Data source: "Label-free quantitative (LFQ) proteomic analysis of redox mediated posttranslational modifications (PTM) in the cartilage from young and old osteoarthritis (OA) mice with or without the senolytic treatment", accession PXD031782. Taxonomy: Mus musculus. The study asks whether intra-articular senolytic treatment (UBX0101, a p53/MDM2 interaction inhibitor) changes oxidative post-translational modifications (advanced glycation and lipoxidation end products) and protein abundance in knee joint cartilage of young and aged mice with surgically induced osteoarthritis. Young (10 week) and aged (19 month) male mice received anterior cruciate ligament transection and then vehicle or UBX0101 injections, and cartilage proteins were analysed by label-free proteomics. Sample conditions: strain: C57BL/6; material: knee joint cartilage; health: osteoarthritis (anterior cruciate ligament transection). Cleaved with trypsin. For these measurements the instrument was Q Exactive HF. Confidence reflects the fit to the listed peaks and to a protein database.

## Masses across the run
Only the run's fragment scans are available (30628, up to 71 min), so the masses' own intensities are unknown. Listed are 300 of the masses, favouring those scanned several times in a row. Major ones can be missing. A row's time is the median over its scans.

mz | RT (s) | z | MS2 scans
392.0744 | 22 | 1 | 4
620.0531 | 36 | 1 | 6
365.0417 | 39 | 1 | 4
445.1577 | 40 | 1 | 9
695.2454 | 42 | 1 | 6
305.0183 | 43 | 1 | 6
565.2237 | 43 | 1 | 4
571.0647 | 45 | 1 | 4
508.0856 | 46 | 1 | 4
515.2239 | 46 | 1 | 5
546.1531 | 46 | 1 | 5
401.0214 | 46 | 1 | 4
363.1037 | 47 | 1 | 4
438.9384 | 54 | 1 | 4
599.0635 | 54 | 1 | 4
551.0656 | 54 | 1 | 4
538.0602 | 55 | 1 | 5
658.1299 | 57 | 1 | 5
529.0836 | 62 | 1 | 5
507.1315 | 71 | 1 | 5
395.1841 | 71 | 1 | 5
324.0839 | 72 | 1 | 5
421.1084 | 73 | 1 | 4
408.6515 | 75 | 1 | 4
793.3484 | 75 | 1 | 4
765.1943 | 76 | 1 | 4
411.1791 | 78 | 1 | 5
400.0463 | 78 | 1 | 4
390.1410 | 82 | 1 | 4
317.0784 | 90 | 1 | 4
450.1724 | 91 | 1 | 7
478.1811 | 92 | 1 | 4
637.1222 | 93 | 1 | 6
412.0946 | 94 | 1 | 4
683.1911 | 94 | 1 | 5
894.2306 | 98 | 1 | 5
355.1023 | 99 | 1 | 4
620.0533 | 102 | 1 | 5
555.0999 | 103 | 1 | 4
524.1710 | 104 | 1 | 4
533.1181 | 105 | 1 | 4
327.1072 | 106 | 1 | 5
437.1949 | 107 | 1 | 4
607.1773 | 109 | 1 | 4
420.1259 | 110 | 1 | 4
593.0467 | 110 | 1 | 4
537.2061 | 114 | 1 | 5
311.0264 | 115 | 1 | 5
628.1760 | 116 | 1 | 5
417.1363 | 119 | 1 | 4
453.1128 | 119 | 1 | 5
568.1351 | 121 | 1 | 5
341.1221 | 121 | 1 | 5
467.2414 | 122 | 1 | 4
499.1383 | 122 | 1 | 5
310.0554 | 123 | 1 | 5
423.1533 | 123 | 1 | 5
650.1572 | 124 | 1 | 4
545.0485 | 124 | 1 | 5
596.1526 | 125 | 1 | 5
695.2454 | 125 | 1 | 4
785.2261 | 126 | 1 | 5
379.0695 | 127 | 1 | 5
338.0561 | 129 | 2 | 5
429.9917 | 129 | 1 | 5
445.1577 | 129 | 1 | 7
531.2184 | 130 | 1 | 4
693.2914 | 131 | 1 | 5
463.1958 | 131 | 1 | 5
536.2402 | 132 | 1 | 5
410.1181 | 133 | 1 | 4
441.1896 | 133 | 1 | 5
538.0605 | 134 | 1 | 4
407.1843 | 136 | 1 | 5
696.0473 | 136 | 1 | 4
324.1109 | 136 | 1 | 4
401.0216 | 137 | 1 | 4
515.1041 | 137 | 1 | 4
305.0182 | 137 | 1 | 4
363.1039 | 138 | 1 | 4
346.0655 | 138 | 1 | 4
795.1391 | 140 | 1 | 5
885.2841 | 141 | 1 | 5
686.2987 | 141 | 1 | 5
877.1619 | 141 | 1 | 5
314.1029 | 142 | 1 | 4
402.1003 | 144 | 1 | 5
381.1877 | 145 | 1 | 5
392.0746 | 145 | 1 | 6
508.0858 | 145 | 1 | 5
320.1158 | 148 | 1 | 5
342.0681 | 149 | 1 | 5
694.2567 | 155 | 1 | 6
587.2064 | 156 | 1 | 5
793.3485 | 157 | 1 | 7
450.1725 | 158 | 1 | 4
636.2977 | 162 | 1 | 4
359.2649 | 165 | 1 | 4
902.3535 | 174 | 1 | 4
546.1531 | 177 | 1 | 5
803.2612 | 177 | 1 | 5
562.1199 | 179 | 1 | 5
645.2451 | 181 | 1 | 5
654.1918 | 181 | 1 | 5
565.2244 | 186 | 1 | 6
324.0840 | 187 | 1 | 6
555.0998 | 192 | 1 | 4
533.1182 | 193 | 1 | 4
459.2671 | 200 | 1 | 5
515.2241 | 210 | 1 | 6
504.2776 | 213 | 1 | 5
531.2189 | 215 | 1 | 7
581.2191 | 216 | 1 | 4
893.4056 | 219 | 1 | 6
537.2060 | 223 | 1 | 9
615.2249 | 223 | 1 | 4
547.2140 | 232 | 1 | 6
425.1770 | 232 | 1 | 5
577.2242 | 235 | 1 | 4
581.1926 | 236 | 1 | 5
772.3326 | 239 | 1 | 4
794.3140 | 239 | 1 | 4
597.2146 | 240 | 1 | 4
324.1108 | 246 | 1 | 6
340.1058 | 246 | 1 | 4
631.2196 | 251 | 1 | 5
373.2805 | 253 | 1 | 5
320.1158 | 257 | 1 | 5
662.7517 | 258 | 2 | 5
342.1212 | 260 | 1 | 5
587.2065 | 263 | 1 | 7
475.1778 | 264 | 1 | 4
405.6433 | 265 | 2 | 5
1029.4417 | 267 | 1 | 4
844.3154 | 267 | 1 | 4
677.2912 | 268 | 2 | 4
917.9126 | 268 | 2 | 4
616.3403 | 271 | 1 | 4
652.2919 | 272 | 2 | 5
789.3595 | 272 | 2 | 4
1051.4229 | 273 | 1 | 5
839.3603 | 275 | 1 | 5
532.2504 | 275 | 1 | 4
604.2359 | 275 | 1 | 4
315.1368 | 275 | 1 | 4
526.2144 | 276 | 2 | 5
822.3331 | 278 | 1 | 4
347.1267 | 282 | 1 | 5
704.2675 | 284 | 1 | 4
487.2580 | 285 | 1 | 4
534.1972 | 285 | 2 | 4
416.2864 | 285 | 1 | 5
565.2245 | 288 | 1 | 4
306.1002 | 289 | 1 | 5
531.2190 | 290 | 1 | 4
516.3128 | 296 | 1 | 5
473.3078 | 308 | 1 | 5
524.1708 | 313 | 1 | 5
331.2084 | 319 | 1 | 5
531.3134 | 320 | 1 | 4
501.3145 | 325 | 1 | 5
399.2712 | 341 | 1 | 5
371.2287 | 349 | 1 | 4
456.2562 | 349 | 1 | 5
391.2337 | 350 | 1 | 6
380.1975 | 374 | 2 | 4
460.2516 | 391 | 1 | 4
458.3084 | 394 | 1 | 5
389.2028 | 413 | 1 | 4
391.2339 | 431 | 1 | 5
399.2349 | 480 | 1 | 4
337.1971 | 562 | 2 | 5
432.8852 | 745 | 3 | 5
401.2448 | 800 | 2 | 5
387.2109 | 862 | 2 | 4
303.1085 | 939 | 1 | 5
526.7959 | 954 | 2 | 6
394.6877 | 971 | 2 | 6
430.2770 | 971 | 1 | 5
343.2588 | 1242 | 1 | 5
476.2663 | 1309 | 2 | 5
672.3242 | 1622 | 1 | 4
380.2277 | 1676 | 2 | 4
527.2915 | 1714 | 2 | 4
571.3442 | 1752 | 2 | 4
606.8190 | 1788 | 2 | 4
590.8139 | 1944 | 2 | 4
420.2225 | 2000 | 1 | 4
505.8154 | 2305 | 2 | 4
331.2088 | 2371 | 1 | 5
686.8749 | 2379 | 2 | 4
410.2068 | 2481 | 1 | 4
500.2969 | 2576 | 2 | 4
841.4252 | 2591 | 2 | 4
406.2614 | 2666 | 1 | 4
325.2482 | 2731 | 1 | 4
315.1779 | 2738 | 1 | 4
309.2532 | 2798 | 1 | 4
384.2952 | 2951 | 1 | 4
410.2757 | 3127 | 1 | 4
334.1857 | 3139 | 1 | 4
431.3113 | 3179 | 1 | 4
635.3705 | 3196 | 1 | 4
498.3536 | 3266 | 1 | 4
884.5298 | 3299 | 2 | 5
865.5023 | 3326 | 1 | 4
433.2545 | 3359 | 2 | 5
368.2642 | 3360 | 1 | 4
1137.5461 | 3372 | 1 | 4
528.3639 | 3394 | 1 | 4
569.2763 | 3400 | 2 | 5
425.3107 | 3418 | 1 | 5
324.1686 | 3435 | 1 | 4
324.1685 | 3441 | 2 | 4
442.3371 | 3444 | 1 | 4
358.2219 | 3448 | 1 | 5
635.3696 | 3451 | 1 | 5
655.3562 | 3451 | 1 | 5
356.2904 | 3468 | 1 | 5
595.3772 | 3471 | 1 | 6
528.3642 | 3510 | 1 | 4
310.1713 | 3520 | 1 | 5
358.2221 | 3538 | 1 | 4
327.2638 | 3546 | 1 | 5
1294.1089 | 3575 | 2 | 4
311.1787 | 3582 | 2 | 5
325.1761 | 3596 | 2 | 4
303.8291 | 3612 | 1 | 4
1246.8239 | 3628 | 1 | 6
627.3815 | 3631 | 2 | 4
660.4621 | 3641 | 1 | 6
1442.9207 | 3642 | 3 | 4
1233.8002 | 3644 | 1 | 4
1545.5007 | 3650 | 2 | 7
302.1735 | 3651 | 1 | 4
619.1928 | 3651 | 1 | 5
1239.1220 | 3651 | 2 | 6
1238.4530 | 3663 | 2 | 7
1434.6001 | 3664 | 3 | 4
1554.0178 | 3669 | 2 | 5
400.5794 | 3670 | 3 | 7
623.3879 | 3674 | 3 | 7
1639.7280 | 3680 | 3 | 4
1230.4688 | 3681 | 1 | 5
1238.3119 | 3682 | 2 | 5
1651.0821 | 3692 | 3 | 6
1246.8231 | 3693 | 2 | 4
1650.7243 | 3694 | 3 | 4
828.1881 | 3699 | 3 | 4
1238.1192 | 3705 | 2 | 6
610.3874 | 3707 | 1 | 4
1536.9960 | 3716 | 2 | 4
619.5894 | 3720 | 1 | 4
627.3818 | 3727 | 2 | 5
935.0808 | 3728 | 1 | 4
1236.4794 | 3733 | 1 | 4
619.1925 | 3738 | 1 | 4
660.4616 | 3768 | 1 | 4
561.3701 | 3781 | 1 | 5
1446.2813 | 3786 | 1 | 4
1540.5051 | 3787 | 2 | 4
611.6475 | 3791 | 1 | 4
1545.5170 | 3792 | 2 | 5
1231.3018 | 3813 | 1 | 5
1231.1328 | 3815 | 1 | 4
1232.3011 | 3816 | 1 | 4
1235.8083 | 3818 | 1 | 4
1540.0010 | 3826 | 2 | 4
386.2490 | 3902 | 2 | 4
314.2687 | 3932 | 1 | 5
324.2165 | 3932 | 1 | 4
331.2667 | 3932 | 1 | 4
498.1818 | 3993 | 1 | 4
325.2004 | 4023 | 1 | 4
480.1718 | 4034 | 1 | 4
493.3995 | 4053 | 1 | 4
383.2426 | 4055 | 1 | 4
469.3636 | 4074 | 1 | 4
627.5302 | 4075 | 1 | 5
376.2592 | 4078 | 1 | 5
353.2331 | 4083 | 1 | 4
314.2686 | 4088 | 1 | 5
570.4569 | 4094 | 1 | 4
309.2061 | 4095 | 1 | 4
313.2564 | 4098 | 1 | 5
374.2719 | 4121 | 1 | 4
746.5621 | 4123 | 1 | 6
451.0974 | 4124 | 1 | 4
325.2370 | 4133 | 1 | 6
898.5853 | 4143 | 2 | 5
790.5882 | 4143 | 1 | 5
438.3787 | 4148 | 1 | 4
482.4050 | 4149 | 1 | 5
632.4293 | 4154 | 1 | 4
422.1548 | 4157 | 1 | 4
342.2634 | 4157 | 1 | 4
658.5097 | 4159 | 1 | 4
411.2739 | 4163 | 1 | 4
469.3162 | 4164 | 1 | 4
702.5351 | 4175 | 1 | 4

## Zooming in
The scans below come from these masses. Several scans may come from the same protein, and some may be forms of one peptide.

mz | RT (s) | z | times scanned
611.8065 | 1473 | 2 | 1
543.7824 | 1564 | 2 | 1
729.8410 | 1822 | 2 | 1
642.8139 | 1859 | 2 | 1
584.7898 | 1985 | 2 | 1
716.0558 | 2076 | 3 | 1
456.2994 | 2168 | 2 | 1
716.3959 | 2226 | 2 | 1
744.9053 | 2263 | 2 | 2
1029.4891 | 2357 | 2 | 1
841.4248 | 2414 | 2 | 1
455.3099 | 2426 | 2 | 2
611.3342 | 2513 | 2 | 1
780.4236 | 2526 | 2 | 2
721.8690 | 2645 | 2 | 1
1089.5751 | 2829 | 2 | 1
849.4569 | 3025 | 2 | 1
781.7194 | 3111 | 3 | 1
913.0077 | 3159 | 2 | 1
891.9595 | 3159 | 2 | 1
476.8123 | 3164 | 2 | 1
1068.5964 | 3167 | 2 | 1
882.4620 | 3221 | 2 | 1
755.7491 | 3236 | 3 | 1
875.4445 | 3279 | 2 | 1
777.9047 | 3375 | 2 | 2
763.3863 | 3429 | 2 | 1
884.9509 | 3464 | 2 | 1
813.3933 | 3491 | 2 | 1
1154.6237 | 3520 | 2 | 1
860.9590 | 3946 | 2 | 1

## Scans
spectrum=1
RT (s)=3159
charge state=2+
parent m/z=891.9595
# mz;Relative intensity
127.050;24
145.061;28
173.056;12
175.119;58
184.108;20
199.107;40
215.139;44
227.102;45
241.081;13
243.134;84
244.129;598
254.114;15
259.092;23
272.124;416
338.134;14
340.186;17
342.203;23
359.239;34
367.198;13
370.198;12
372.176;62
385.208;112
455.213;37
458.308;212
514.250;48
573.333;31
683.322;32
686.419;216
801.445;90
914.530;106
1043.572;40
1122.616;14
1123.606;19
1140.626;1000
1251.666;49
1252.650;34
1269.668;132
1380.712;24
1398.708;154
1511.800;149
Interpretation: [Carbamidomethyl]-DVLEEPEIDLDVALR
Probability: 0.85
Source protein: Titin (Ttn, A2ASS6)
Fragment assignments: 145.061 a(1) | 173.056 b(1) | 175.119 y(1) | 199.107 internal EP-28 | 215.139 internal LE-28 | 227.102 internal EP | 241.081 internal EE-18 | 243.134 internal LE | 244.129 a(2) | 254.114 b(2)-18 | 259.092 internal EE | 272.124 b(2) | 340.186 internal PEI | 342.203 internal VLE | 359.239 y(3) | 367.198 b(3)-18 | 372.176 internal LEE | 385.208 b(3) | 455.213 internal PEID | 458.308 y(4) | 514.250 b(4) | 573.333 y(5) | 683.322 internal PEIDLD | 686.419 y(6) | 801.445 y(7) | 914.530 y(8) | 1043.572 y(9) | 1122.616 y(10)-18 | 1123.606 y(10)-17 | 1140.626 y(10) | 1251.666 y(11)-18 | 1252.650 y(11)-17 | 1269.668 y(11) | 1398.708 y(12) | 1511.800 y(13)

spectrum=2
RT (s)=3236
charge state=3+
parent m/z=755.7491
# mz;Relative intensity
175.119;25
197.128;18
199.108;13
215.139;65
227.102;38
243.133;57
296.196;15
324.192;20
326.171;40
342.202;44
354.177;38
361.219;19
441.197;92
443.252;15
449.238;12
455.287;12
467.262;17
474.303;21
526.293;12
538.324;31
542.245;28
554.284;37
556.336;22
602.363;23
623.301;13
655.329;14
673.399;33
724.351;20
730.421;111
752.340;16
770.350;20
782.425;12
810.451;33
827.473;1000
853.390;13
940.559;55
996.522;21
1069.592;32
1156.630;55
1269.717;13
Interpretation: ELVITPEVDLSEIPGAQISVR
Probability: 0.99
Source protein: Titin (Ttn, A2ASS6)
Fragment assignments: 175.119 y(1) | 199.108 internal TP | 215.139 a(2) | 227.102 internal PE | 243.133 b(2) | 324.192 b(3)-18 | 326.171 internal PEV | 342.202 b(3) | 354.177 internal PGAQ | 361.219 y(3) | 441.197 internal PEVD | 443.252 internal LSEI | 455.287 b(4) | 467.262 internal PGAQI | 474.303 y(4) | 526.293 y(10)-18^2+ | 538.324 b(5)-18 | 554.284 internal PEVDL | 556.336 b(5) | 602.363 y(5) | 673.399 y(6) | 730.421 y(7) | 782.425 b(7) | 810.451 y(8)-17 | 827.473 y(8) | 940.559 y(9) | 996.522 b(9) | 1069.592 y(10) | 1156.630 y(11) | 1269.717 y(12)

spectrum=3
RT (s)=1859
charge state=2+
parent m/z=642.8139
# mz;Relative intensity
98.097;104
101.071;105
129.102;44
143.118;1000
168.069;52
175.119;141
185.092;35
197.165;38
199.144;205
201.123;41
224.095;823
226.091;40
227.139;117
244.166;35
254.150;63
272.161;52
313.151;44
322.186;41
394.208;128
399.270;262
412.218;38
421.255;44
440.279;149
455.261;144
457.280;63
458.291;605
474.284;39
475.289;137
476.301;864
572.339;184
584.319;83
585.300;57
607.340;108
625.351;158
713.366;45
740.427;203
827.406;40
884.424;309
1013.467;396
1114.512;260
Interpretation: [Carbamidomethyl]-LTEGNEYVFR
Probability: 0.90
Source protein: Titin (Ttn, A2ASS6)
Fragment assignments: 143.118 a(1) | 175.119 y(1) | 244.166 a(2) | 254.150 b(2)-18 | 272.161 b(2) | 322.186 y(2) | 421.255 y(3) | 584.319 y(4) | 713.366 y(5) | 827.406 y(6) | 884.424 y(7) | 1013.467 y(8) | 1114.512 y(9)

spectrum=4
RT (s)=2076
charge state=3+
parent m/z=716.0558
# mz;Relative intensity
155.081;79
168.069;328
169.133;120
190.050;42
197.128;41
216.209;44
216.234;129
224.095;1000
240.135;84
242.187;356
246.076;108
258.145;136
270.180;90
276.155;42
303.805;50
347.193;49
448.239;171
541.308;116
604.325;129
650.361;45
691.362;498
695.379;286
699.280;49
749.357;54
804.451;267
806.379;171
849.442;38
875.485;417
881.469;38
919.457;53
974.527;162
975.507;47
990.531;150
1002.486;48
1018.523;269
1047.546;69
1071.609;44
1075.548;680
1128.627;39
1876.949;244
Interpretation: [Carbamidomethyl]-VLDRPGPPEGPVAISGVTAEK
Probability: 0.65
Source protein: Titin (Ttn, A2ASS6), if the peptide is right
Fragment assignments: 155.081 internal PG | 169.133 internal PV-28 | 197.128 internal PV | 242.187 a(2) | 258.145 y(2)-18 | 270.180 b(2) | 276.155 y(2) | 347.193 y(3) | 448.239 y(4) | 541.308 b(4) | 604.325 y(6) | 691.362 y(7) | 695.379 b(6) | 804.451 y(8) | 875.485 y(9) | 881.469 y(18)^2+ | 990.531 a(9) | 1018.523 b(9) | 1071.609 y(11) | 1075.548 b(10) | 1128.627 y(12) | 1876.949 y(19)

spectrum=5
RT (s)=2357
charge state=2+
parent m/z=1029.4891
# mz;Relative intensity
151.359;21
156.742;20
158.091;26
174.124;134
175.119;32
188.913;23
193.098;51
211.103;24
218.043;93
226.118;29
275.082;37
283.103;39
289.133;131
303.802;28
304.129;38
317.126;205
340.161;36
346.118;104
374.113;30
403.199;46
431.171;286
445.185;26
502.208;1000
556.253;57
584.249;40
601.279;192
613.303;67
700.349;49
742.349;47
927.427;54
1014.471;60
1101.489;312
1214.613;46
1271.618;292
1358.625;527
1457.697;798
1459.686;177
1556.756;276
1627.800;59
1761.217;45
Interpretation: [Carbamidomethyl]-VC[Carbamidomethyl]NAVVSGLSSGQEYQFR
Probability: 0.90
Source protein: Titin (Ttn, A2ASS6)
Fragment assignments: 158.091 y(1)-17 | 175.119 y(1) | 275.082 internal C[Carbamidomethyl]N | 289.133 a(2) | 317.126 b(2) | 346.118 internal C[Carbamidomethyl]NA | 431.171 b(3) | 445.185 internal C[Carbamidomethyl]NAV | 502.208 b(4) | 584.249 b(5)-17 | 601.279 b(5) | 613.303 y(4) | 700.349 b(6) | 742.349 y(5) | 927.427 y(7) | 1014.471 y(8) | 1101.489 y(9) | 1271.618 y(11) | 1358.625 y(12) | 1457.697 y(13) | 1556.756 y(14) | 1627.800 y(15)

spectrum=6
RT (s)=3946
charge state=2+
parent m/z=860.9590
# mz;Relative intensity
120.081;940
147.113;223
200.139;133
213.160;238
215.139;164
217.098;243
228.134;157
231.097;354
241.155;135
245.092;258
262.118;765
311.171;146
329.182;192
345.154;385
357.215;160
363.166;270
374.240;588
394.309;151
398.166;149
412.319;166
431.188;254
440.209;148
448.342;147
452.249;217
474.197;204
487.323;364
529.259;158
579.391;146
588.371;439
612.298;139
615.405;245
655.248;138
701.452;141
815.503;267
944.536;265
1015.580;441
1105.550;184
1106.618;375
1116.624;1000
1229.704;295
Interpretation: FNTEITAENLTINLK
Probability: 0.99
Source protein: Titin (Ttn, A2ASS6)
Fragment assignments: 120.081 imm F | 147.113 y(1) | 200.139 internal NL-28 | 215.139 internal IT | 228.134 internal NL | 231.097 internal TE | 245.092 b(2)-17 | 262.118 b(2) | 311.171 internal NLT-18 | 329.182 internal NLT | 345.154 b(3)-18 | 357.215 y(3)-17 | 363.166 b(3) | 374.240 y(3) | 474.197 b(4)-18 | 487.323 y(4) | 588.371 y(5) | 701.452 y(6) | 815.503 y(7) | 944.536 y(8) | 1015.580 y(9) | 1116.624 y(10) | 1229.704 y(11)

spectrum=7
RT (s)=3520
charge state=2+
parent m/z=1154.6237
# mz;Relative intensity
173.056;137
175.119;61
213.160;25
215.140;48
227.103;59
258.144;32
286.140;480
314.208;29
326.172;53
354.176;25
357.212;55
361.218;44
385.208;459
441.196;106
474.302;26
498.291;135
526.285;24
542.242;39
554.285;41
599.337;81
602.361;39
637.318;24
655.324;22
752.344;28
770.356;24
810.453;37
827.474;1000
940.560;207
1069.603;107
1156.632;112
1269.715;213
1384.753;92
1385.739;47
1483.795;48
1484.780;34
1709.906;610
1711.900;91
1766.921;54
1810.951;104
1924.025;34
Against scan 2, this peptide measures about 43.01 Da heavier. Shared peaks include scan 2's y(3), y(4), y(5), y(8), y(9), y(10), y(11) and y(12). Moved by the same mass: that scan's b(2) to 286.140, b(3) to 385.208, b(4) to 498.291, b(5) to 599.337.
Interpretation: [Carbamyl]-ELVITPEVDLSEIPGAQISVR
Probability: 0.90
Source protein: Titin (Ttn, A2ASS6)
Fragment assignments: 173.056 b(1) | 175.119 y(1) | 213.160 internal LV | 215.140 internal IT | 227.103 internal PE | 258.144 a(2) | 286.140 b(2) | 314.208 internal VIT | 326.172 internal PEV | 354.176 internal PGAQ | 357.212 a(3) | 361.218 y(3) | 385.208 b(3) | 441.196 internal PEVD | 474.302 y(4) | 498.291 b(4) | 554.285 internal PEVDL | 599.337 b(5) | 602.361 y(5) | 810.453 y(8)-17 | 827.474 y(8) | 940.560 y(9) | 1069.603 y(10) | 1156.632 y(11) | 1269.715 y(12) | 1384.753 y(13) | 1709.906 y(16) | 1810.951 y(17) | 1924.025 y(18)

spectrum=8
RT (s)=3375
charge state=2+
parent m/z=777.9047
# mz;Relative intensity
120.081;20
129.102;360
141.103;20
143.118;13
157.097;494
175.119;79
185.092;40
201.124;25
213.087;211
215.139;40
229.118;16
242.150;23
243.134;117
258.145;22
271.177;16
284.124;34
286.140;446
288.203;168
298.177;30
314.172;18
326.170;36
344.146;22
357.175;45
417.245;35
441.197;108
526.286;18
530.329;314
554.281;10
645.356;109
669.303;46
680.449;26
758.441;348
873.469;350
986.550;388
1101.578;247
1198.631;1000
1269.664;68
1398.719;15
Interpretation: [Carbamyl]-LEAPDIDLDLELR
Probability: 0.85
Source protein: Titin (Ttn, A2ASS6)
Fragment assignments: 129.102 a(1) | 157.097 b(1) | 175.119 y(1) | 185.092 internal PD-28 | 201.124 internal DI-28 | 213.087 internal PD | 215.139 internal LE-28 | 229.118 internal DI | 243.134 internal LE | 258.145 a(2) | 271.177 y(2)-17 | 284.124 internal APD | 286.140 b(2) | 288.203 y(2) | 326.170 internal PDI | 344.146 internal DID | 357.175 b(3) | 417.245 y(3) | 441.197 internal PDID | 530.329 y(4) | 554.281 internal PDIDL | 645.356 y(5) | 758.441 y(6) | 873.469 y(7) | 986.550 y(8) | 1101.578 y(9) | 1198.631 y(10) | 1269.664 y(11) | 1398.719 y(12)

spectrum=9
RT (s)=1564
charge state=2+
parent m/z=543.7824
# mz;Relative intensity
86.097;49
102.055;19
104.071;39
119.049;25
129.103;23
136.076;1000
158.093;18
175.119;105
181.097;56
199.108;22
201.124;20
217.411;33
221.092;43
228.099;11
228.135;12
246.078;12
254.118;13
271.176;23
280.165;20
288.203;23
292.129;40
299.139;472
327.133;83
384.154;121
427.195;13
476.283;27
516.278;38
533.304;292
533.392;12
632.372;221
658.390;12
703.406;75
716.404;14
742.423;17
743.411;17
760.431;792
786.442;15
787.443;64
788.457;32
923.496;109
Interpretation: YYGAVGSTLR
Probability: 0.99
Source protein: Titin (Ttn, A2ASS6)
Fragment assignments: 86.097 imm L/I | 136.076 imm Y | 158.093 y(1)-17 | 175.119 y(1) | 221.092 internal YG | 228.135 internal GAV | 271.176 y(2)-17 | 288.203 y(2) | 292.129 internal YGA | 299.139 a(2) | 327.133 b(2) | 384.154 b(3) | 476.283 y(4) | 516.278 y(5)-17 | 533.304 y(5) | 632.372 y(6) | 703.406 y(7) | 742.423 y(8)-18 | 743.411 y(8)-17 | 760.431 y(8) | 923.496 y(9)

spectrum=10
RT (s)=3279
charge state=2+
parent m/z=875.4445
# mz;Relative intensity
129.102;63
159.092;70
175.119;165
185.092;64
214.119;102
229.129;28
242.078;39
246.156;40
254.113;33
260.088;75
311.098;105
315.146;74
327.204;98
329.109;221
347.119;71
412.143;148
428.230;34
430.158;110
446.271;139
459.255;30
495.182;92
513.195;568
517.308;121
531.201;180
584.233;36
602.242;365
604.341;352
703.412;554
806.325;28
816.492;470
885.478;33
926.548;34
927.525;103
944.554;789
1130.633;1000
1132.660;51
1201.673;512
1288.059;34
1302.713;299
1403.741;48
Interpretation: [Carbamyl]-DTSTTAWQIVSATVAR
Probability: 0.80
Source protein: Titin (Ttn, A2ASS6), if the peptide is right
Fragment assignments: 159.092 imm W | 175.119 y(1) | 229.129 y(2)-17 | 242.078 b(2)-18 | 246.156 y(2) | 260.088 b(2) | 315.146 internal WQ | 329.109 b(3)-18 | 347.119 b(3) | 428.230 internal WQI | 430.158 b(4)-18 | 446.271 y(4) | 517.308 y(5) | 531.201 b(5)-18 | 602.242 b(6)-18 | 604.341 y(6) | 703.412 y(7) | 806.325 b(7) | 816.492 y(8) | 926.548 y(9)-18 | 927.525 y(9)-17 | 944.554 y(9) | 1130.633 y(10) | 1201.673 y(11) | 1302.713 y(12)

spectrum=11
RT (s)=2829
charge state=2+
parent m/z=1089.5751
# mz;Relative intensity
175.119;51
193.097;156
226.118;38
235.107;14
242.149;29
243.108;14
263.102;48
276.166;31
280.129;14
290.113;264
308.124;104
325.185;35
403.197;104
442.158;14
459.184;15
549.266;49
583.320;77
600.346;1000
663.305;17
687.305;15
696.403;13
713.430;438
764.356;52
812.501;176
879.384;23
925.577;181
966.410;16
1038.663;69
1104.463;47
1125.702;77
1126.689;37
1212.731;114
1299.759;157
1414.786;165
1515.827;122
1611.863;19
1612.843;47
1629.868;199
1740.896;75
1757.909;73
Interpretation: [Carbamidomethyl]-YSIQNTDSSSLLVIPQVTR
Probability: 0.70
Source protein: Titin (Ttn, A2ASS6), if the peptide is right
Fragment assignments: 175.119 y(1) | 193.097 a(1) | 226.118 internal PQ | 242.149 internal IQ | 243.108 internal QN | 276.166 y(2) | 280.129 a(2) | 290.113 b(2)-18 | 308.124 b(2) | 325.185 internal PQV | 403.197 b(3)-18 | 459.184 internal QNTD | 549.266 b(4) | 583.320 y(5)-17 | 600.346 y(5) | 663.305 b(5) | 696.403 y(6)-17 | 713.430 y(6) | 764.356 b(6) | 812.501 y(7) | 879.384 b(7) | 925.577 y(8) | 966.410 b(8) | 1038.663 y(9) | 1125.702 y(10) | 1212.731 y(11) | 1299.759 y(12) | 1414.786 y(13) | 1515.827 y(14) | 1611.863 y(15)-18 | 1612.843 y(15)-17 | 1629.868 y(15) | 1740.896 y(16)-17

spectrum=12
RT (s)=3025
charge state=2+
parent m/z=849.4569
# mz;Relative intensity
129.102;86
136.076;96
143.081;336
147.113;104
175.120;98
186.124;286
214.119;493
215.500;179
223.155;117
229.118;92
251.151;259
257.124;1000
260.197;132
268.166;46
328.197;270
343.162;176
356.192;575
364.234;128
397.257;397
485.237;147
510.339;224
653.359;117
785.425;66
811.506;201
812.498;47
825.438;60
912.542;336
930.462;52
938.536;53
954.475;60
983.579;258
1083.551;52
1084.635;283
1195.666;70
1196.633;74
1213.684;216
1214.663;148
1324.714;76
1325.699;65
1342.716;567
Interpretation: [Carbamyl]-VNVEETATSTILHIK
Probability: 0.90
Source protein: Titin (Ttn, A2ASS6)
Fragment assignments: 129.102 y(1)-18 | 143.081 b(1) | 147.113 y(1) | 186.124 internal NV-28 | 214.119 internal NV | 223.155 internal LH-28 | 229.118 internal VE | 251.151 internal LH | 257.124 b(2) | 260.197 y(2) | 328.197 a(3) | 343.162 internal NVE | 356.192 b(3) | 364.234 internal ILH | 397.257 y(3) | 485.237 b(4) | 510.339 y(4) | 811.506 y(7) | 912.542 y(8) | 983.579 y(9) | 1084.635 y(10) | 1195.666 y(11)-18 | 1213.684 y(11) | 1324.714 y(12)-18 | 1325.699 y(12)-17 | 1342.716 y(12)

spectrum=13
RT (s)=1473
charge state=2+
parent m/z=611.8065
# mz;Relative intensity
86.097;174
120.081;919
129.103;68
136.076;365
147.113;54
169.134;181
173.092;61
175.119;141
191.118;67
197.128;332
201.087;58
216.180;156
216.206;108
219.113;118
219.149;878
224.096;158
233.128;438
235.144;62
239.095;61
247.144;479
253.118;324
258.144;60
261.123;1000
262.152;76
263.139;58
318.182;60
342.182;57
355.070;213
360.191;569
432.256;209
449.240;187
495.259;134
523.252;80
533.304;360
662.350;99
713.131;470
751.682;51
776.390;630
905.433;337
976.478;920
Interpretation: VFAENETGLSR
Probability: 0.99
Source protein: Titin (Ttn, A2ASS6)
Fragment assignments: 86.097 imm L/I | 120.081 imm F | 173.092 internal AE-28 | 175.119 y(1) | 191.118 internal FA-28 | 201.087 internal AE | 219.113 internal FA | 219.149 a(2) | 247.144 b(2) | 258.144 internal GLS | 262.152 y(2) | 318.182 b(3) | 432.256 y(4) | 533.304 y(5) | 662.350 y(6) | 776.390 y(7) | 905.433 y(8) | 976.478 y(9)

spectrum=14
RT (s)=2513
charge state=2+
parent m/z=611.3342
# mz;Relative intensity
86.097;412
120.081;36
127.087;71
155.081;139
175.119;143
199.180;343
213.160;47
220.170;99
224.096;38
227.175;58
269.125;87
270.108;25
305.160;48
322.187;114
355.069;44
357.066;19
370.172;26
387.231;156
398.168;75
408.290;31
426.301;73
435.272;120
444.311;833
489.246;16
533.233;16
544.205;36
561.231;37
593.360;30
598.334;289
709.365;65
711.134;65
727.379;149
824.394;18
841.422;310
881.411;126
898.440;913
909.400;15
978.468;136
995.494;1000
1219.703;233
Interpretation: LLPGNEYIFR
Probability: 0.99
Source protein: Titin (Ttn, A2ASS6)
Fragment assignments: 86.097 imm L/I | 120.081 imm F | 127.087 internal PG-28 | 155.081 internal PG | 175.119 y(1) | 199.180 a(2) | 227.175 b(2) | 269.125 internal PGN | 305.160 y(2)-17 | 322.187 y(2) | 398.168 internal PGNE | 435.272 y(3) | 489.246 y(8)-18^2+ | 561.231 internal PGNEY | 598.334 y(4) | 709.365 y(5)-18 | 727.379 y(5) | 824.394 y(6)-17 | 841.422 y(6) | 881.411 y(7)-17 | 898.440 y(7) | 978.468 y(8)-17 | 995.494 y(8)

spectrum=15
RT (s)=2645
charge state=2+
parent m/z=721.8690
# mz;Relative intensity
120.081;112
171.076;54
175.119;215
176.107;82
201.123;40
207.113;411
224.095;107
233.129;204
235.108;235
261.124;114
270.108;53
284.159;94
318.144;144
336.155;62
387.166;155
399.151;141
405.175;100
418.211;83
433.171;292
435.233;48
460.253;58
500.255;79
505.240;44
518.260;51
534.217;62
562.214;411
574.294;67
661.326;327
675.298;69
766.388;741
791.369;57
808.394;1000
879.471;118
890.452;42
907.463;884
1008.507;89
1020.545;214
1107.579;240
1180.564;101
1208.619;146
Interpretation: SFTSLVFSNGVER
Probability: 0.99
Source protein: Titin (Ttn, A2ASS6)
Fragment assignments: 120.081 imm F | 175.119 y(1) | 201.123 internal SL | 207.113 a(2) | 235.108 b(2) | 318.144 b(3)-18 | 336.155 b(3) | 405.175 b(4)-18 | 460.253 y(4) | 518.260 b(5)-18 | 574.294 y(5) | 661.326 y(6) | 791.369 y(7)-17 | 808.394 y(7) | 907.463 y(8) | 1020.545 y(9) | 1107.579 y(10) | 1208.619 y(11)

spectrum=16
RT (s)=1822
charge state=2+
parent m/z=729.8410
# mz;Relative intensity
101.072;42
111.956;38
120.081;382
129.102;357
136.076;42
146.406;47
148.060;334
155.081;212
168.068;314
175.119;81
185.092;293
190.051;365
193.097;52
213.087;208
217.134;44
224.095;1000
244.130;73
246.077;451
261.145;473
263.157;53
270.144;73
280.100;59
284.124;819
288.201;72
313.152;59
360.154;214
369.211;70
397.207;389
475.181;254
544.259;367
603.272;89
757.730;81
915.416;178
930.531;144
Interpretation: DPFDKPSQPGELE
Probability: 0.99
Source protein: Titin (Ttn, A2ASS6)
Fragment assignments: 101.072 imm Q | 120.081 imm F | 148.060 y(1) | 185.092 a(2) | 213.087 b(2) | 261.145 y(2) | 284.124 internal PGE | 313.152 internal PSQ | 360.154 b(3) | 397.207 internal PGEL | 475.181 b(4) | 544.259 y(5) | 603.272 b(5) | 915.416 b(8)

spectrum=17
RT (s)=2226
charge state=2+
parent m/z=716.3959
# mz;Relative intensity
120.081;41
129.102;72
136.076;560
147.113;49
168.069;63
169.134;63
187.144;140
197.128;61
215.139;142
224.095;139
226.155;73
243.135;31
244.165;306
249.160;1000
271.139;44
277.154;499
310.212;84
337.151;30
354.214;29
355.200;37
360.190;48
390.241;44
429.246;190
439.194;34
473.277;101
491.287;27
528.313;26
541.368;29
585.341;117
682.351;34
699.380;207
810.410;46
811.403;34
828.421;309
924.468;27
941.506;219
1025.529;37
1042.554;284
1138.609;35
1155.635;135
Interpretation: YILTIENGVGQPK
Probability: 0.99
Source protein: Titin (Ttn, A2ASS6)
Fragment assignments: 129.102 y(1)-18 | 136.076 imm Y | 147.113 y(1) | 187.144 internal LT-28 | 197.128 internal LT-18 | 215.139 internal LT | 226.155 y(2)-18 | 243.135 internal IE | 244.165 y(2) | 249.160 a(2) | 271.139 internal NGV | 277.154 b(2) | 354.214 y(3)-18 | 355.200 y(3)-17 | 390.241 b(3) | 429.246 y(4) | 473.277 b(4)-18 | 491.287 b(4) | 528.313 y(5) | 585.341 y(6) | 682.351 y(7)-17 | 699.380 y(7) | 810.410 y(8)-18 | 828.421 y(8) | 941.506 y(9) | 1025.529 y(10)-17 | 1042.554 y(10) | 1138.609 y(11)-17 | 1155.635 y(11)

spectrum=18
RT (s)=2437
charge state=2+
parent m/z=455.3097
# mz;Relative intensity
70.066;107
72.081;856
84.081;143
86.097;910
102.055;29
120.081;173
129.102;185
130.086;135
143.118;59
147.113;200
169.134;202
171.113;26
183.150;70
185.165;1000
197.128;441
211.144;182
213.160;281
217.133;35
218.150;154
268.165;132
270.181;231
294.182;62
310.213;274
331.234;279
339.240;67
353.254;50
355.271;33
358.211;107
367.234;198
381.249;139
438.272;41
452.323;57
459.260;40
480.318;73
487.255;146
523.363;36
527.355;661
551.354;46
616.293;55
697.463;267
Interpretation: VLGIPVIAK
Probability: 0.99
Source protein: Titin (Ttn, A2ASS6)
Fragment assignments: 70.066 imm P | 72.081 imm V | 84.081 imm K-17 | 86.097 imm L/I | 129.102 y(1)-18 | 130.086 y(1)-17 | 143.118 internal LG-28 | 147.113 y(1) | 169.134 internal PV-28 | 171.113 internal LG | 183.150 internal IP-28 | 185.165 a(2) | 197.128 internal PV | 211.144 internal IP | 213.160 b(2) | 218.150 y(2) | 268.165 internal GIP | 270.181 b(3) | 310.213 internal IPV | 331.234 y(3) | 367.234 internal GIPV | 381.249 internal LGIP | 452.323 a(5) | 480.318 b(5) | 527.355 y(5) | 697.463 y(7)

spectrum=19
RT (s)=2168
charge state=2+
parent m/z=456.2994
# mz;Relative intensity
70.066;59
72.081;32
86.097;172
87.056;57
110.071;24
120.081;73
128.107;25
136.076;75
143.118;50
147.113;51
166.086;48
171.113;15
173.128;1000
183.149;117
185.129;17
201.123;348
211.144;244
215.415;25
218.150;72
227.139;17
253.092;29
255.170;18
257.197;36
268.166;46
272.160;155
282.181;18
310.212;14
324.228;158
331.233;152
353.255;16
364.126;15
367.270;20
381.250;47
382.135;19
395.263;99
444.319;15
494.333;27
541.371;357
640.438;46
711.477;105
Interpretation: SLAVPIIAK
Probability: 0.99
Source protein: Titin (Ttn, A2ASS6)
Fragment assignments: 70.066 imm P | 72.081 imm V | 86.097 imm L/I | 143.118 internal AV-28 | 147.113 y(1) | 171.113 internal AV | 173.128 a(2) | 183.149 internal PI-28 | 185.129 internal LA | 201.123 b(2) | 211.144 internal PI | 218.150 y(2) | 268.166 internal AVP | 272.160 b(3) | 310.212 internal VPI | 324.228 internal PII | 331.233 y(3) | 381.250 internal LAVP | 395.263 internal PIIA | 444.319 y(4) | 541.371 y(5) | 640.438 y(6) | 711.477 y(7)

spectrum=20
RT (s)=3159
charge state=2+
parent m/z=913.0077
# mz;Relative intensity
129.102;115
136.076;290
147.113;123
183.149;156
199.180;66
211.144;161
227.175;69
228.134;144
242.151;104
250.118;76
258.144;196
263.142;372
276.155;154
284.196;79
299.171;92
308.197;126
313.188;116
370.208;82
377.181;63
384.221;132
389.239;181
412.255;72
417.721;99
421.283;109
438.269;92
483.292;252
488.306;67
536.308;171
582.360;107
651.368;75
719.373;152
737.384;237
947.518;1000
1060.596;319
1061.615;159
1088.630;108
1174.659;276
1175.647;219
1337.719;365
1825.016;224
Interpretation: PPLIDGGSPIINYVIEK
Probability: 0.99
Source protein: Titin (Ttn, A2ASS6)
Fragment assignments: 129.102 y(1)-18 | 136.076 imm Y | 147.113 y(1) | 183.149 internal PL-28 | 199.180 internal LI-28 | 211.144 internal PL | 227.175 internal LI | 228.134 internal IN | 258.144 y(2)-18 | 276.155 y(2) | 308.197 b(3) | 377.181 internal NYV | 389.239 y(3) | 421.283 b(4) | 438.269 internal PIIN | 488.306 y(4) | 536.308 b(5) | 651.368 y(5) | 719.373 b(8)-18 | 737.384 b(8) | 947.518 b(10) | 1060.596 b(11) | 1088.630 y(9) | 1174.659 b(12) | 1175.647 y(10) | 1337.719 b(13) | 1825.016 p

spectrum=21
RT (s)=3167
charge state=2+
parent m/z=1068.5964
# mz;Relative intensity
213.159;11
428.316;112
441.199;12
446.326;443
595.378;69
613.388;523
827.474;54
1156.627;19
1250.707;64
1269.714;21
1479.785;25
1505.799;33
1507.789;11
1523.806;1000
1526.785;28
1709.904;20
Relative to scan 2, the neutral mass is about 129.05 Da lighter. Recurring here: that scan's y(8), y(11) and y(12). Moved by the same mass: that scan's b(3) to 213.159 (b(2) here).
Interpretation: LVITPEVDLSEIPGAQISVR
Probability: 0.85
Source protein: Titin (Ttn, A2ASS6)
Fragment assignments: 213.159 b(2) | 827.474 y(8) | 1156.627 y(11) | 1269.714 y(12) | 1709.904 y(16)

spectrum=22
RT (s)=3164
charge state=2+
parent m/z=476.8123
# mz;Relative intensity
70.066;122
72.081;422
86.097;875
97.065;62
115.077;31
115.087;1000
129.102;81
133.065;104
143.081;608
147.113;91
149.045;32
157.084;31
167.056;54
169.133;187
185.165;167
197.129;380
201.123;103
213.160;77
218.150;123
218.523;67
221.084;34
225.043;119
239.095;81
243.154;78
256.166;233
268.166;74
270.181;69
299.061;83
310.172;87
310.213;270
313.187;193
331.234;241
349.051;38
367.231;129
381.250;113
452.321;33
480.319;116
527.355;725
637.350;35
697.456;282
Relative to scan 18, the neutral mass is about 43.01 Da heavier. The peaks in common include that scan's y(1), y(2), y(3), y(5) and y(7). Moved by the same mass: that scan's b(2) to 256.166, b(3) to 313.187.
Interpretation: [Carbamyl]-VLGIPVIAK
Probability: 0.90
Source protein: Titin (Ttn, A2ASS6)
Fragment assignments: 70.066 imm P | 72.081 imm V | 86.097 imm L/I | 115.087 a(1) | 129.102 y(1)-18 | 143.081 b(1) | 147.113 y(1) | 169.133 internal PV-28 | 185.165 internal VI-28 | 197.129 internal PV | 201.123 y(2)-17 | 213.160 internal VI | 218.150 y(2) | 256.166 b(2) | 268.166 internal GIP | 310.213 internal IPV | 313.187 b(3) | 331.234 y(3) | 367.231 internal GIPV | 381.250 internal LGIP | 527.355 y(5) | 697.456 y(7)

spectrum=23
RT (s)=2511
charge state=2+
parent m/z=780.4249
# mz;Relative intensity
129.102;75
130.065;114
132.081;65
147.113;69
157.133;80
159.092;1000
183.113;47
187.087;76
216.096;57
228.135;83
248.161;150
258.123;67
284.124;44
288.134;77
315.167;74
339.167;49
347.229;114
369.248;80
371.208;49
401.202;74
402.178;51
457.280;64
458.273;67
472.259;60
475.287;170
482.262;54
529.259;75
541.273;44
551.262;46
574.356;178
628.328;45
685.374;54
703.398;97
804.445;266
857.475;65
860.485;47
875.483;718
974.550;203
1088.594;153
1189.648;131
Interpretation: LAWTNVATEVQVTK
Probability: 0.99
Source protein: Titin (Ttn, A2ASS6)
Fragment assignments: 129.102 y(1)-18 | 147.113 y(1) | 157.133 a(2) | 159.092 imm W | 216.096 internal TN | 228.135 internal VQ | 248.161 y(2) | 258.123 internal AW | 288.134 internal WT | 315.167 internal TNV | 347.229 y(3) | 371.208 b(3) | 401.202 internal VATE | 402.178 internal WTN | 457.280 y(4)-18 | 472.259 b(4) | 475.287 y(4) | 574.356 y(5) | 703.398 y(6) | 804.445 y(7) | 857.475 y(8)-18 | 875.483 y(8) | 974.550 y(9) | 1088.594 y(10) | 1189.648 y(11)

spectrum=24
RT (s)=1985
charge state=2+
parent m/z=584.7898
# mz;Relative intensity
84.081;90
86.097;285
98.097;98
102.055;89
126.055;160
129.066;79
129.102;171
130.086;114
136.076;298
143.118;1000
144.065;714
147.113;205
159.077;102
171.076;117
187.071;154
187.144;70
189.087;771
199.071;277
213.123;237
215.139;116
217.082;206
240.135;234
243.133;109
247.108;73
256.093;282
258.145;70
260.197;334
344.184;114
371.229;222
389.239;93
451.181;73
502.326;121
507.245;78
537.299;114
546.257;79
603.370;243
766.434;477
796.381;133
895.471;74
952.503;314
Interpretation: DTGEYTLELK
Probability: 0.99
Source protein: Titin (Ttn, A2ASS6)
Fragment assignments: 84.081 imm K-17 | 86.097 imm L/I | 102.055 imm E | 129.102 y(1)-18 | 130.086 y(1)-17 | 136.076 imm Y | 147.113 y(1) | 159.077 internal TG | 187.071 internal GE | 187.144 internal TL-28 | 189.087 a(2) | 199.071 b(2)-18 | 215.139 internal TL | 217.082 b(2) | 243.133 internal LE | 256.093 b(3)-18 | 260.197 y(2) | 344.184 internal TLE | 371.229 y(3)-18 | 389.239 y(3) | 451.181 internal TGEY | 502.326 y(4) | 507.245 internal EYTL | 603.370 y(5) | 766.434 y(6) | 895.471 y(7) | 952.503 y(8)

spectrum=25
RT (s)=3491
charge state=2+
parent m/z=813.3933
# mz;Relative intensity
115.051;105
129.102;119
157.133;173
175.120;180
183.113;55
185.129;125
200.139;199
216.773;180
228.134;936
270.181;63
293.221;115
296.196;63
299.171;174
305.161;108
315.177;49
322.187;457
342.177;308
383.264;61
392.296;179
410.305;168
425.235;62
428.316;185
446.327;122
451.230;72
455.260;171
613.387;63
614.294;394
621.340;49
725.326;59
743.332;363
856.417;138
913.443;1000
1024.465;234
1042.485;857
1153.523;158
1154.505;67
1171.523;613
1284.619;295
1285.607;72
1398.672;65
Interpretation: [Carbamyl]-ALNLEEGIEYEFR
Probability: 0.90
Source protein: Titin (Ttn, A2ASS6)
Fragment assignments: 115.051 b(1) | 175.120 y(1) | 200.139 a(2) | 228.134 b(2) | 305.161 y(2)-17 | 322.187 y(2) | 342.177 b(3) | 451.230 y(3) | 455.260 b(4) | 614.294 y(4) | 725.326 y(5)-18 | 743.332 y(5) | 856.417 y(6) | 913.443 y(7) | 1024.465 y(8)-18 | 1042.485 y(8) | 1153.523 y(9)-18 | 1154.505 y(9)-17 | 1171.523 y(9) | 1284.619 y(10) | 1398.672 y(11)

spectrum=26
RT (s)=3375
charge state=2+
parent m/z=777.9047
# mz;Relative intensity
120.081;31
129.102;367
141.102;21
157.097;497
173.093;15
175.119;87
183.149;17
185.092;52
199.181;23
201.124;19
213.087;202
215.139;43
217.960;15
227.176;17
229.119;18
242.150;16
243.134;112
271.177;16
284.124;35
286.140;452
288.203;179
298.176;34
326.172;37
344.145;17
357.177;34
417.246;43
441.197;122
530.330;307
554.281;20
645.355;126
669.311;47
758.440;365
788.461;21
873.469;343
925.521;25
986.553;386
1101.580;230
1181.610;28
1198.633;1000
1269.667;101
The same precursor as scan 8 and at about the same time. The peaks in common include scan 8's y(4), y(5), y(6), y(7), y(8), y(9), y(10) and y(11).
Interpretation: [Carbamyl]-LEAPDIDLDLELR
Probability: 0.90
Source protein: Titin (Ttn, A2ASS6)
Fragment assignments: 129.102 a(1) | 157.097 b(1) | 175.119 y(1) | 185.092 internal PD-28 | 201.124 internal DI-28 | 213.087 internal PD | 215.139 internal LE-28 | 229.119 internal DI | 243.134 internal LE | 271.177 y(2)-17 | 284.124 internal APD | 286.140 b(2) | 288.203 y(2) | 326.172 internal PDI | 344.145 internal DID | 357.177 b(3) | 417.246 y(3) | 441.197 internal PDID | 530.330 y(4) | 554.281 internal PDIDL | 645.355 y(5) | 669.311 internal PDIDLD | 758.440 y(6) | 873.469 y(7) | 986.553 y(8) | 1101.580 y(9) | 1181.610 y(10)-17 | 1198.633 y(10) | 1269.667 y(11)

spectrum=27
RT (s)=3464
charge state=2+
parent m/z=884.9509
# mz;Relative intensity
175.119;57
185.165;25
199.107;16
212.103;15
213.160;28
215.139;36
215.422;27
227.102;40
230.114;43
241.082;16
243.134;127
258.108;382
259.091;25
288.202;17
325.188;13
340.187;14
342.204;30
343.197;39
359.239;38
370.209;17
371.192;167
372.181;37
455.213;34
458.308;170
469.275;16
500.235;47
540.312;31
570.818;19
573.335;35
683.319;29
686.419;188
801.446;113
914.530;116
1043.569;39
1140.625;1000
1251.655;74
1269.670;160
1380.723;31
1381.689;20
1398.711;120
Against scan 1, the neutral mass is about 14.02 Da lighter. The peaks in common include that scan's y(5), y(6), y(7), y(8), y(9), y(10), y(11) and y(12). Shifted by that mass: that scan's b(2) to 258.108, b(3) to 371.192, b(4) to 500.235.
Interpretation: [Carbamyl]-DVLEEPEIDLDVALR
Probability: 0.85
Source protein: Titin (Ttn, A2ASS6)
Fragment assignments: 175.119 y(1) | 185.165 internal VL-28 | 199.107 internal EP-28 | 213.160 internal VL | 215.139 internal LE-28 | 227.102 internal EP | 230.114 a(2) | 241.082 internal EE-18 | 243.134 internal LE | 258.108 b(2) | 259.091 internal EE | 288.202 y(2) | 340.187 internal PEI | 342.204 internal VLE | 343.197 a(3) | 359.239 y(3) | 371.192 b(3) | 455.213 internal PEID | 458.308 y(4) | 500.235 b(4) | 570.818 y(10)^2+ | 573.335 y(5) | 686.419 y(6) | 801.446 y(7) | 914.530 y(8) | 1043.569 y(9) | 1140.625 y(10) | 1251.655 y(11)-18 | 1269.670 y(11) | 1381.689 y(12)-17 | 1398.711 y(12)

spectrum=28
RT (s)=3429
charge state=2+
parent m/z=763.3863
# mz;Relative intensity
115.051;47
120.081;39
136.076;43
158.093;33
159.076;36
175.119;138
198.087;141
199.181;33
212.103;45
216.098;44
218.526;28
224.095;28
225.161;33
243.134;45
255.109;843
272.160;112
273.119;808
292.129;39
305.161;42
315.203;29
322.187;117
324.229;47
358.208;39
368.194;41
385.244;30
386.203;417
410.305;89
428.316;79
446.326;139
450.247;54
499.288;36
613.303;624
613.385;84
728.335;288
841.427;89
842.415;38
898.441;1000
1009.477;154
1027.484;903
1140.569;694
Interpretation: [Carbamyl]-ATGLIEGLDYQFR
Probability: 0.90
Source protein: Titin (Ttn, A2ASS6)
Fragment assignments: 115.051 b(1) | 120.081 imm F | 136.076 imm Y | 158.093 y(1)-17 | 159.076 internal TG | 175.119 y(1) | 198.087 b(2)-18 | 216.098 b(2) | 243.134 internal IE | 255.109 b(3)-18 | 272.160 internal TGL | 273.119 b(3) | 292.129 internal YQ | 305.161 y(2)-17 | 322.187 y(2) | 358.208 a(4) | 368.194 b(4)-18 | 385.244 internal TGLI | 386.203 b(4) | 450.247 y(3) | 499.288 b(5) | 613.303 y(4) | 728.335 y(5) | 841.427 y(6) | 898.441 y(7) | 1009.477 y(8)-18 | 1027.484 y(8) | 1140.569 y(9)

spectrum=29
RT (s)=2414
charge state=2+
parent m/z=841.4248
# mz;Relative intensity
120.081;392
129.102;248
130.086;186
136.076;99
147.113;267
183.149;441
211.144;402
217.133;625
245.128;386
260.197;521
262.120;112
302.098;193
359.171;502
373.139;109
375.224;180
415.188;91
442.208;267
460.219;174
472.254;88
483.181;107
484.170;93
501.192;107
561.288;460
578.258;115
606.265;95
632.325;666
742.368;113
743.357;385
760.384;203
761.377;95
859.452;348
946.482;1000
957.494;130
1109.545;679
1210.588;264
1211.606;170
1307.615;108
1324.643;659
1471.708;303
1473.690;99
Interpretation: LPFNTYSVQAGEDLK
Probability: 0.99
Source protein: Titin (Ttn, A2ASS6)
Fragment assignments: 120.081 imm F | 129.102 y(1)-18 | 130.086 y(1)-17 | 136.076 imm Y | 147.113 y(1) | 183.149 a(2) | 211.144 b(2) | 217.133 internal PF-28 | 245.128 internal PF | 260.197 y(2) | 262.120 internal FN | 302.098 internal GED | 359.171 internal PFN | 375.224 y(3) | 460.219 internal PFNT | 472.254 b(4) | 561.288 y(5) | 632.325 y(6) | 742.368 y(7)-18 | 743.357 y(7)-17 | 760.384 y(7) | 859.452 y(8) | 946.482 y(9) | 1109.545 y(10) | 1210.588 y(11) | 1307.615 b(12) | 1324.643 y(12) | 1471.708 y(13)

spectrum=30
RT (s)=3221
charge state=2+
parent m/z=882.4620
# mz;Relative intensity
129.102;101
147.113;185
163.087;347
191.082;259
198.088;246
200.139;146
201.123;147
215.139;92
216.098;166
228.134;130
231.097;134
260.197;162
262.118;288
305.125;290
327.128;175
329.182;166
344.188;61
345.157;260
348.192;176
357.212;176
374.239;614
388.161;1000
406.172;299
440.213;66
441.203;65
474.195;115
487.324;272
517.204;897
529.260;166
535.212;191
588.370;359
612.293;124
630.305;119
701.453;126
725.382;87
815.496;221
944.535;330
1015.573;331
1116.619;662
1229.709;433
Compared with scan 6, this peptide measures about 43.01 Da heavier. The peaks in common include that scan's y(4), y(5), y(6), y(7), y(8), y(9), y(10) and y(11). Moved by the same mass: that scan's b(2) to 305.125, b(3) to 406.172.
Interpretation: [Carbamyl]-FNTEITAENLTINLK
Probability: 0.90
Source protein: Titin (Ttn, A2ASS6)
Fragment assignments: 129.102 y(1)-18 | 147.113 y(1) | 163.087 a(1) | 191.082 b(1) | 198.088 internal NT-18 | 200.139 internal NL-28 | 215.139 internal IT | 216.098 internal NT | 228.134 internal NL | 231.097 internal TE | 260.197 y(2) | 305.125 b(2) | 329.182 internal NLT | 357.212 y(3)-17 | 374.239 y(3) | 388.161 b(3)-18 | 406.172 b(3) | 487.324 y(4) | 517.204 b(4)-18 | 535.212 b(4) | 588.370 y(5) | 701.453 y(6) | 815.496 y(7) | 944.535 y(8) | 1015.573 y(9) | 1116.619 y(10) | 1229.709 y(11)

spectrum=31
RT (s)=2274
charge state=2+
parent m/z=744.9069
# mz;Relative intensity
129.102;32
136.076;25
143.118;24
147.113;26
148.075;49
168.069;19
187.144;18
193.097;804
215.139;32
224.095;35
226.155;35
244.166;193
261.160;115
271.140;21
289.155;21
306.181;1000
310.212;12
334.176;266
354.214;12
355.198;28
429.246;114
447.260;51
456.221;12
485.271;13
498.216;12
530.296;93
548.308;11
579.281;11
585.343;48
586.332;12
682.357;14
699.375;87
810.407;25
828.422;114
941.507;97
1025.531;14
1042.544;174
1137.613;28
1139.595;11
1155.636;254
Against scan 17, the neutral mass is about 57.02 Da heavier. Recurring here: scan 17's y(1), y(2), y(4), y(7), y(8), y(9), y(10) and y(11). Shifted by that mass: that scan's b(2) to 334.176, b(3) to 447.260, b(4) to 548.308.
Interpretation: [Carbamidomethyl]-YILTIENGVGQPK
Probability: 0.70
Source protein: Titin (Ttn, A2ASS6), if the peptide is right
Fragment assignments: 129.102 y(1)-18 | 136.076 imm Y | 147.113 y(1) | 187.144 internal LT-28 | 193.097 a(1) | 215.139 internal LT | 226.155 y(2)-18 | 244.166 y(2) | 271.140 internal NGV | 306.181 a(2) | 334.176 b(2) | 354.214 y(3)-18 | 355.198 y(3)-17 | 429.246 y(4) | 447.260 b(3) | 530.296 b(4)-18 | 548.308 b(4) | 682.357 y(7)-17 | 699.375 y(7) | 810.407 y(8)-18 | 828.422 y(8) | 941.507 y(9) | 1025.531 y(10)-17 | 1042.544 y(10) | 1155.636 y(11)

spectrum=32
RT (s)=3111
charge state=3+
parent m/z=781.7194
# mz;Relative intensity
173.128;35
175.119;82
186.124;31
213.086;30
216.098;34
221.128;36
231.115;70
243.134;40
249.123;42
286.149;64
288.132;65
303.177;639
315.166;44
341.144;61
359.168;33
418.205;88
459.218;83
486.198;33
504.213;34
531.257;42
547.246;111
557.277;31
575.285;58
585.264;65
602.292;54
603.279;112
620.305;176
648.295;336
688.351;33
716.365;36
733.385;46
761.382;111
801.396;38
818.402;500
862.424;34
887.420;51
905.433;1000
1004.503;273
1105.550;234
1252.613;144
Interpretation: ASFTNVIETQFTVSGLTEDQR
Probability: 0.99
Source protein: Titin (Ttn, A2ASS6)
Fragment assignments: 175.119 y(1) | 216.098 internal TN | 221.128 internal FT-28 | 231.115 internal FT-18 | 243.134 internal IE | 249.123 internal FT | 286.149 y(2)-17 | 288.132 b(3)-18 | 303.177 y(2) | 315.166 internal TNV | 418.205 y(3) | 504.213 b(5)-17 | 547.246 y(4) | 602.292 b(6)-18 | 603.279 b(6)-17 | 620.305 b(6) | 648.295 y(5) | 716.365 b(7)-17 | 733.385 b(7) | 761.382 y(6) | 818.402 y(7) | 862.424 b(8) | 887.420 y(8)-18 | 905.433 y(8) | 1004.503 y(9) | 1105.550 y(10) | 1252.613 y(11)

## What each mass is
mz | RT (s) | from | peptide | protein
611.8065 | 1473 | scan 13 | VFAENETGLSR | Ttn
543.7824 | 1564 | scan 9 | YYGAVGSTLR | Ttn
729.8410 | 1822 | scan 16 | DPFDKPSQPGELE | Ttn
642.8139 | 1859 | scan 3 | [Carbamidomethyl]-LTEGNEYVFR | Ttn
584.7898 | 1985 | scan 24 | DTGEYTLELK | Ttn
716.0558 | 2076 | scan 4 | [Carbamidomethyl]-VLDRPGPPEGPVAISGVTAEK (uncertain) | Ttn, if the peptide is right
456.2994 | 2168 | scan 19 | SLAVPIIAK | Ttn
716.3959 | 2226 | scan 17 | YILTIENGVGQPK | Ttn
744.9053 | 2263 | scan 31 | [Carbamidomethyl]-YILTIENGVGQPK (uncertain) | Ttn, if the peptide is right
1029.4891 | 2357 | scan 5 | [Carbamidomethyl]-VC[Carbamidomethyl]NAVVSGLSSGQEYQFR | Ttn
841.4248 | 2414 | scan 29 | LPFNTYSVQAGEDLK | Ttn
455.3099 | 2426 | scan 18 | VLGIPVIAK | Ttn
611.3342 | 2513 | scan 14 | LLPGNEYIFR | Ttn
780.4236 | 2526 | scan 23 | LAWTNVATEVQVTK | Ttn
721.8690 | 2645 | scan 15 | SFTSLVFSNGVER | Ttn
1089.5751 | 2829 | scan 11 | [Carbamidomethyl]-YSIQNTDSSSLLVIPQVTR (uncertain) | Ttn, if the peptide is right
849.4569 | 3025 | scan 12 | [Carbamyl]-VNVEETATSTILHIK | Ttn
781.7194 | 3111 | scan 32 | ASFTNVIETQFTVSGLTEDQR | Ttn
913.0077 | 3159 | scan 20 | PPLIDGGSPIINYVIEK | Ttn
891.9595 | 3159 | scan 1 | [Carbamidomethyl]-DVLEEPEIDLDVALR | Ttn
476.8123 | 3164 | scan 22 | [Carbamyl]-VLGIPVIAK | Ttn
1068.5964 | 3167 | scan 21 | LVITPEVDLSEIPGAQISVR | Ttn
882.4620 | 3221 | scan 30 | [Carbamyl]-FNTEITAENLTINLK | Ttn
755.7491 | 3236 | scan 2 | ELVITPEVDLSEIPGAQISVR | Ttn
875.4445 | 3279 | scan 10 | [Carbamyl]-DTSTTAWQIVSATVAR (uncertain) | Ttn, if the peptide is right
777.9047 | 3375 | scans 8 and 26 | [Carbamyl]-LEAPDIDLDLELR | Ttn
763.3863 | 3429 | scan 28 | [Carbamyl]-ATGLIEGLDYQFR | Ttn
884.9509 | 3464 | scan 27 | [Carbamyl]-DVLEEPEIDLDVALR | Ttn
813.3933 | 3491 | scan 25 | [Carbamyl]-ALNLEEGIEYEFR | Ttn
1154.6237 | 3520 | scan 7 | [Carbamyl]-ELVITPEVDLSEIPGAQISVR | Ttn
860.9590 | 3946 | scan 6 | FNTEITAENLTINLK | Ttn

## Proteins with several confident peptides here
- Scans 1, 2, 3, 5, 6, 7, 8, 9, 12, 13, 14, 15, 16, 17, 18, 19, 20, 21, 22, 23, 24, 25, 26, 27, 28, 29, 30 and 32: 23 peptides of Titin (Ttn, A2ASS6). These scans cover residues 23389-23402, 24726-24738, 25005-25013, 25273-25285, 25359-25379, 26056-26073, 26087-26095, 26105-26119, 26147-26161, 26655-26664, 28312-28326, 29053-29067, 29131-29143, 29177-29193, 29345-29365, 29607-29619, 31594-31603, 31685-31694, 32215-32227, 32294-32304, 32427-32436 and 32870-32882 of its 35213 residues. Scans 4, 10, 11 and 31 may belong here too.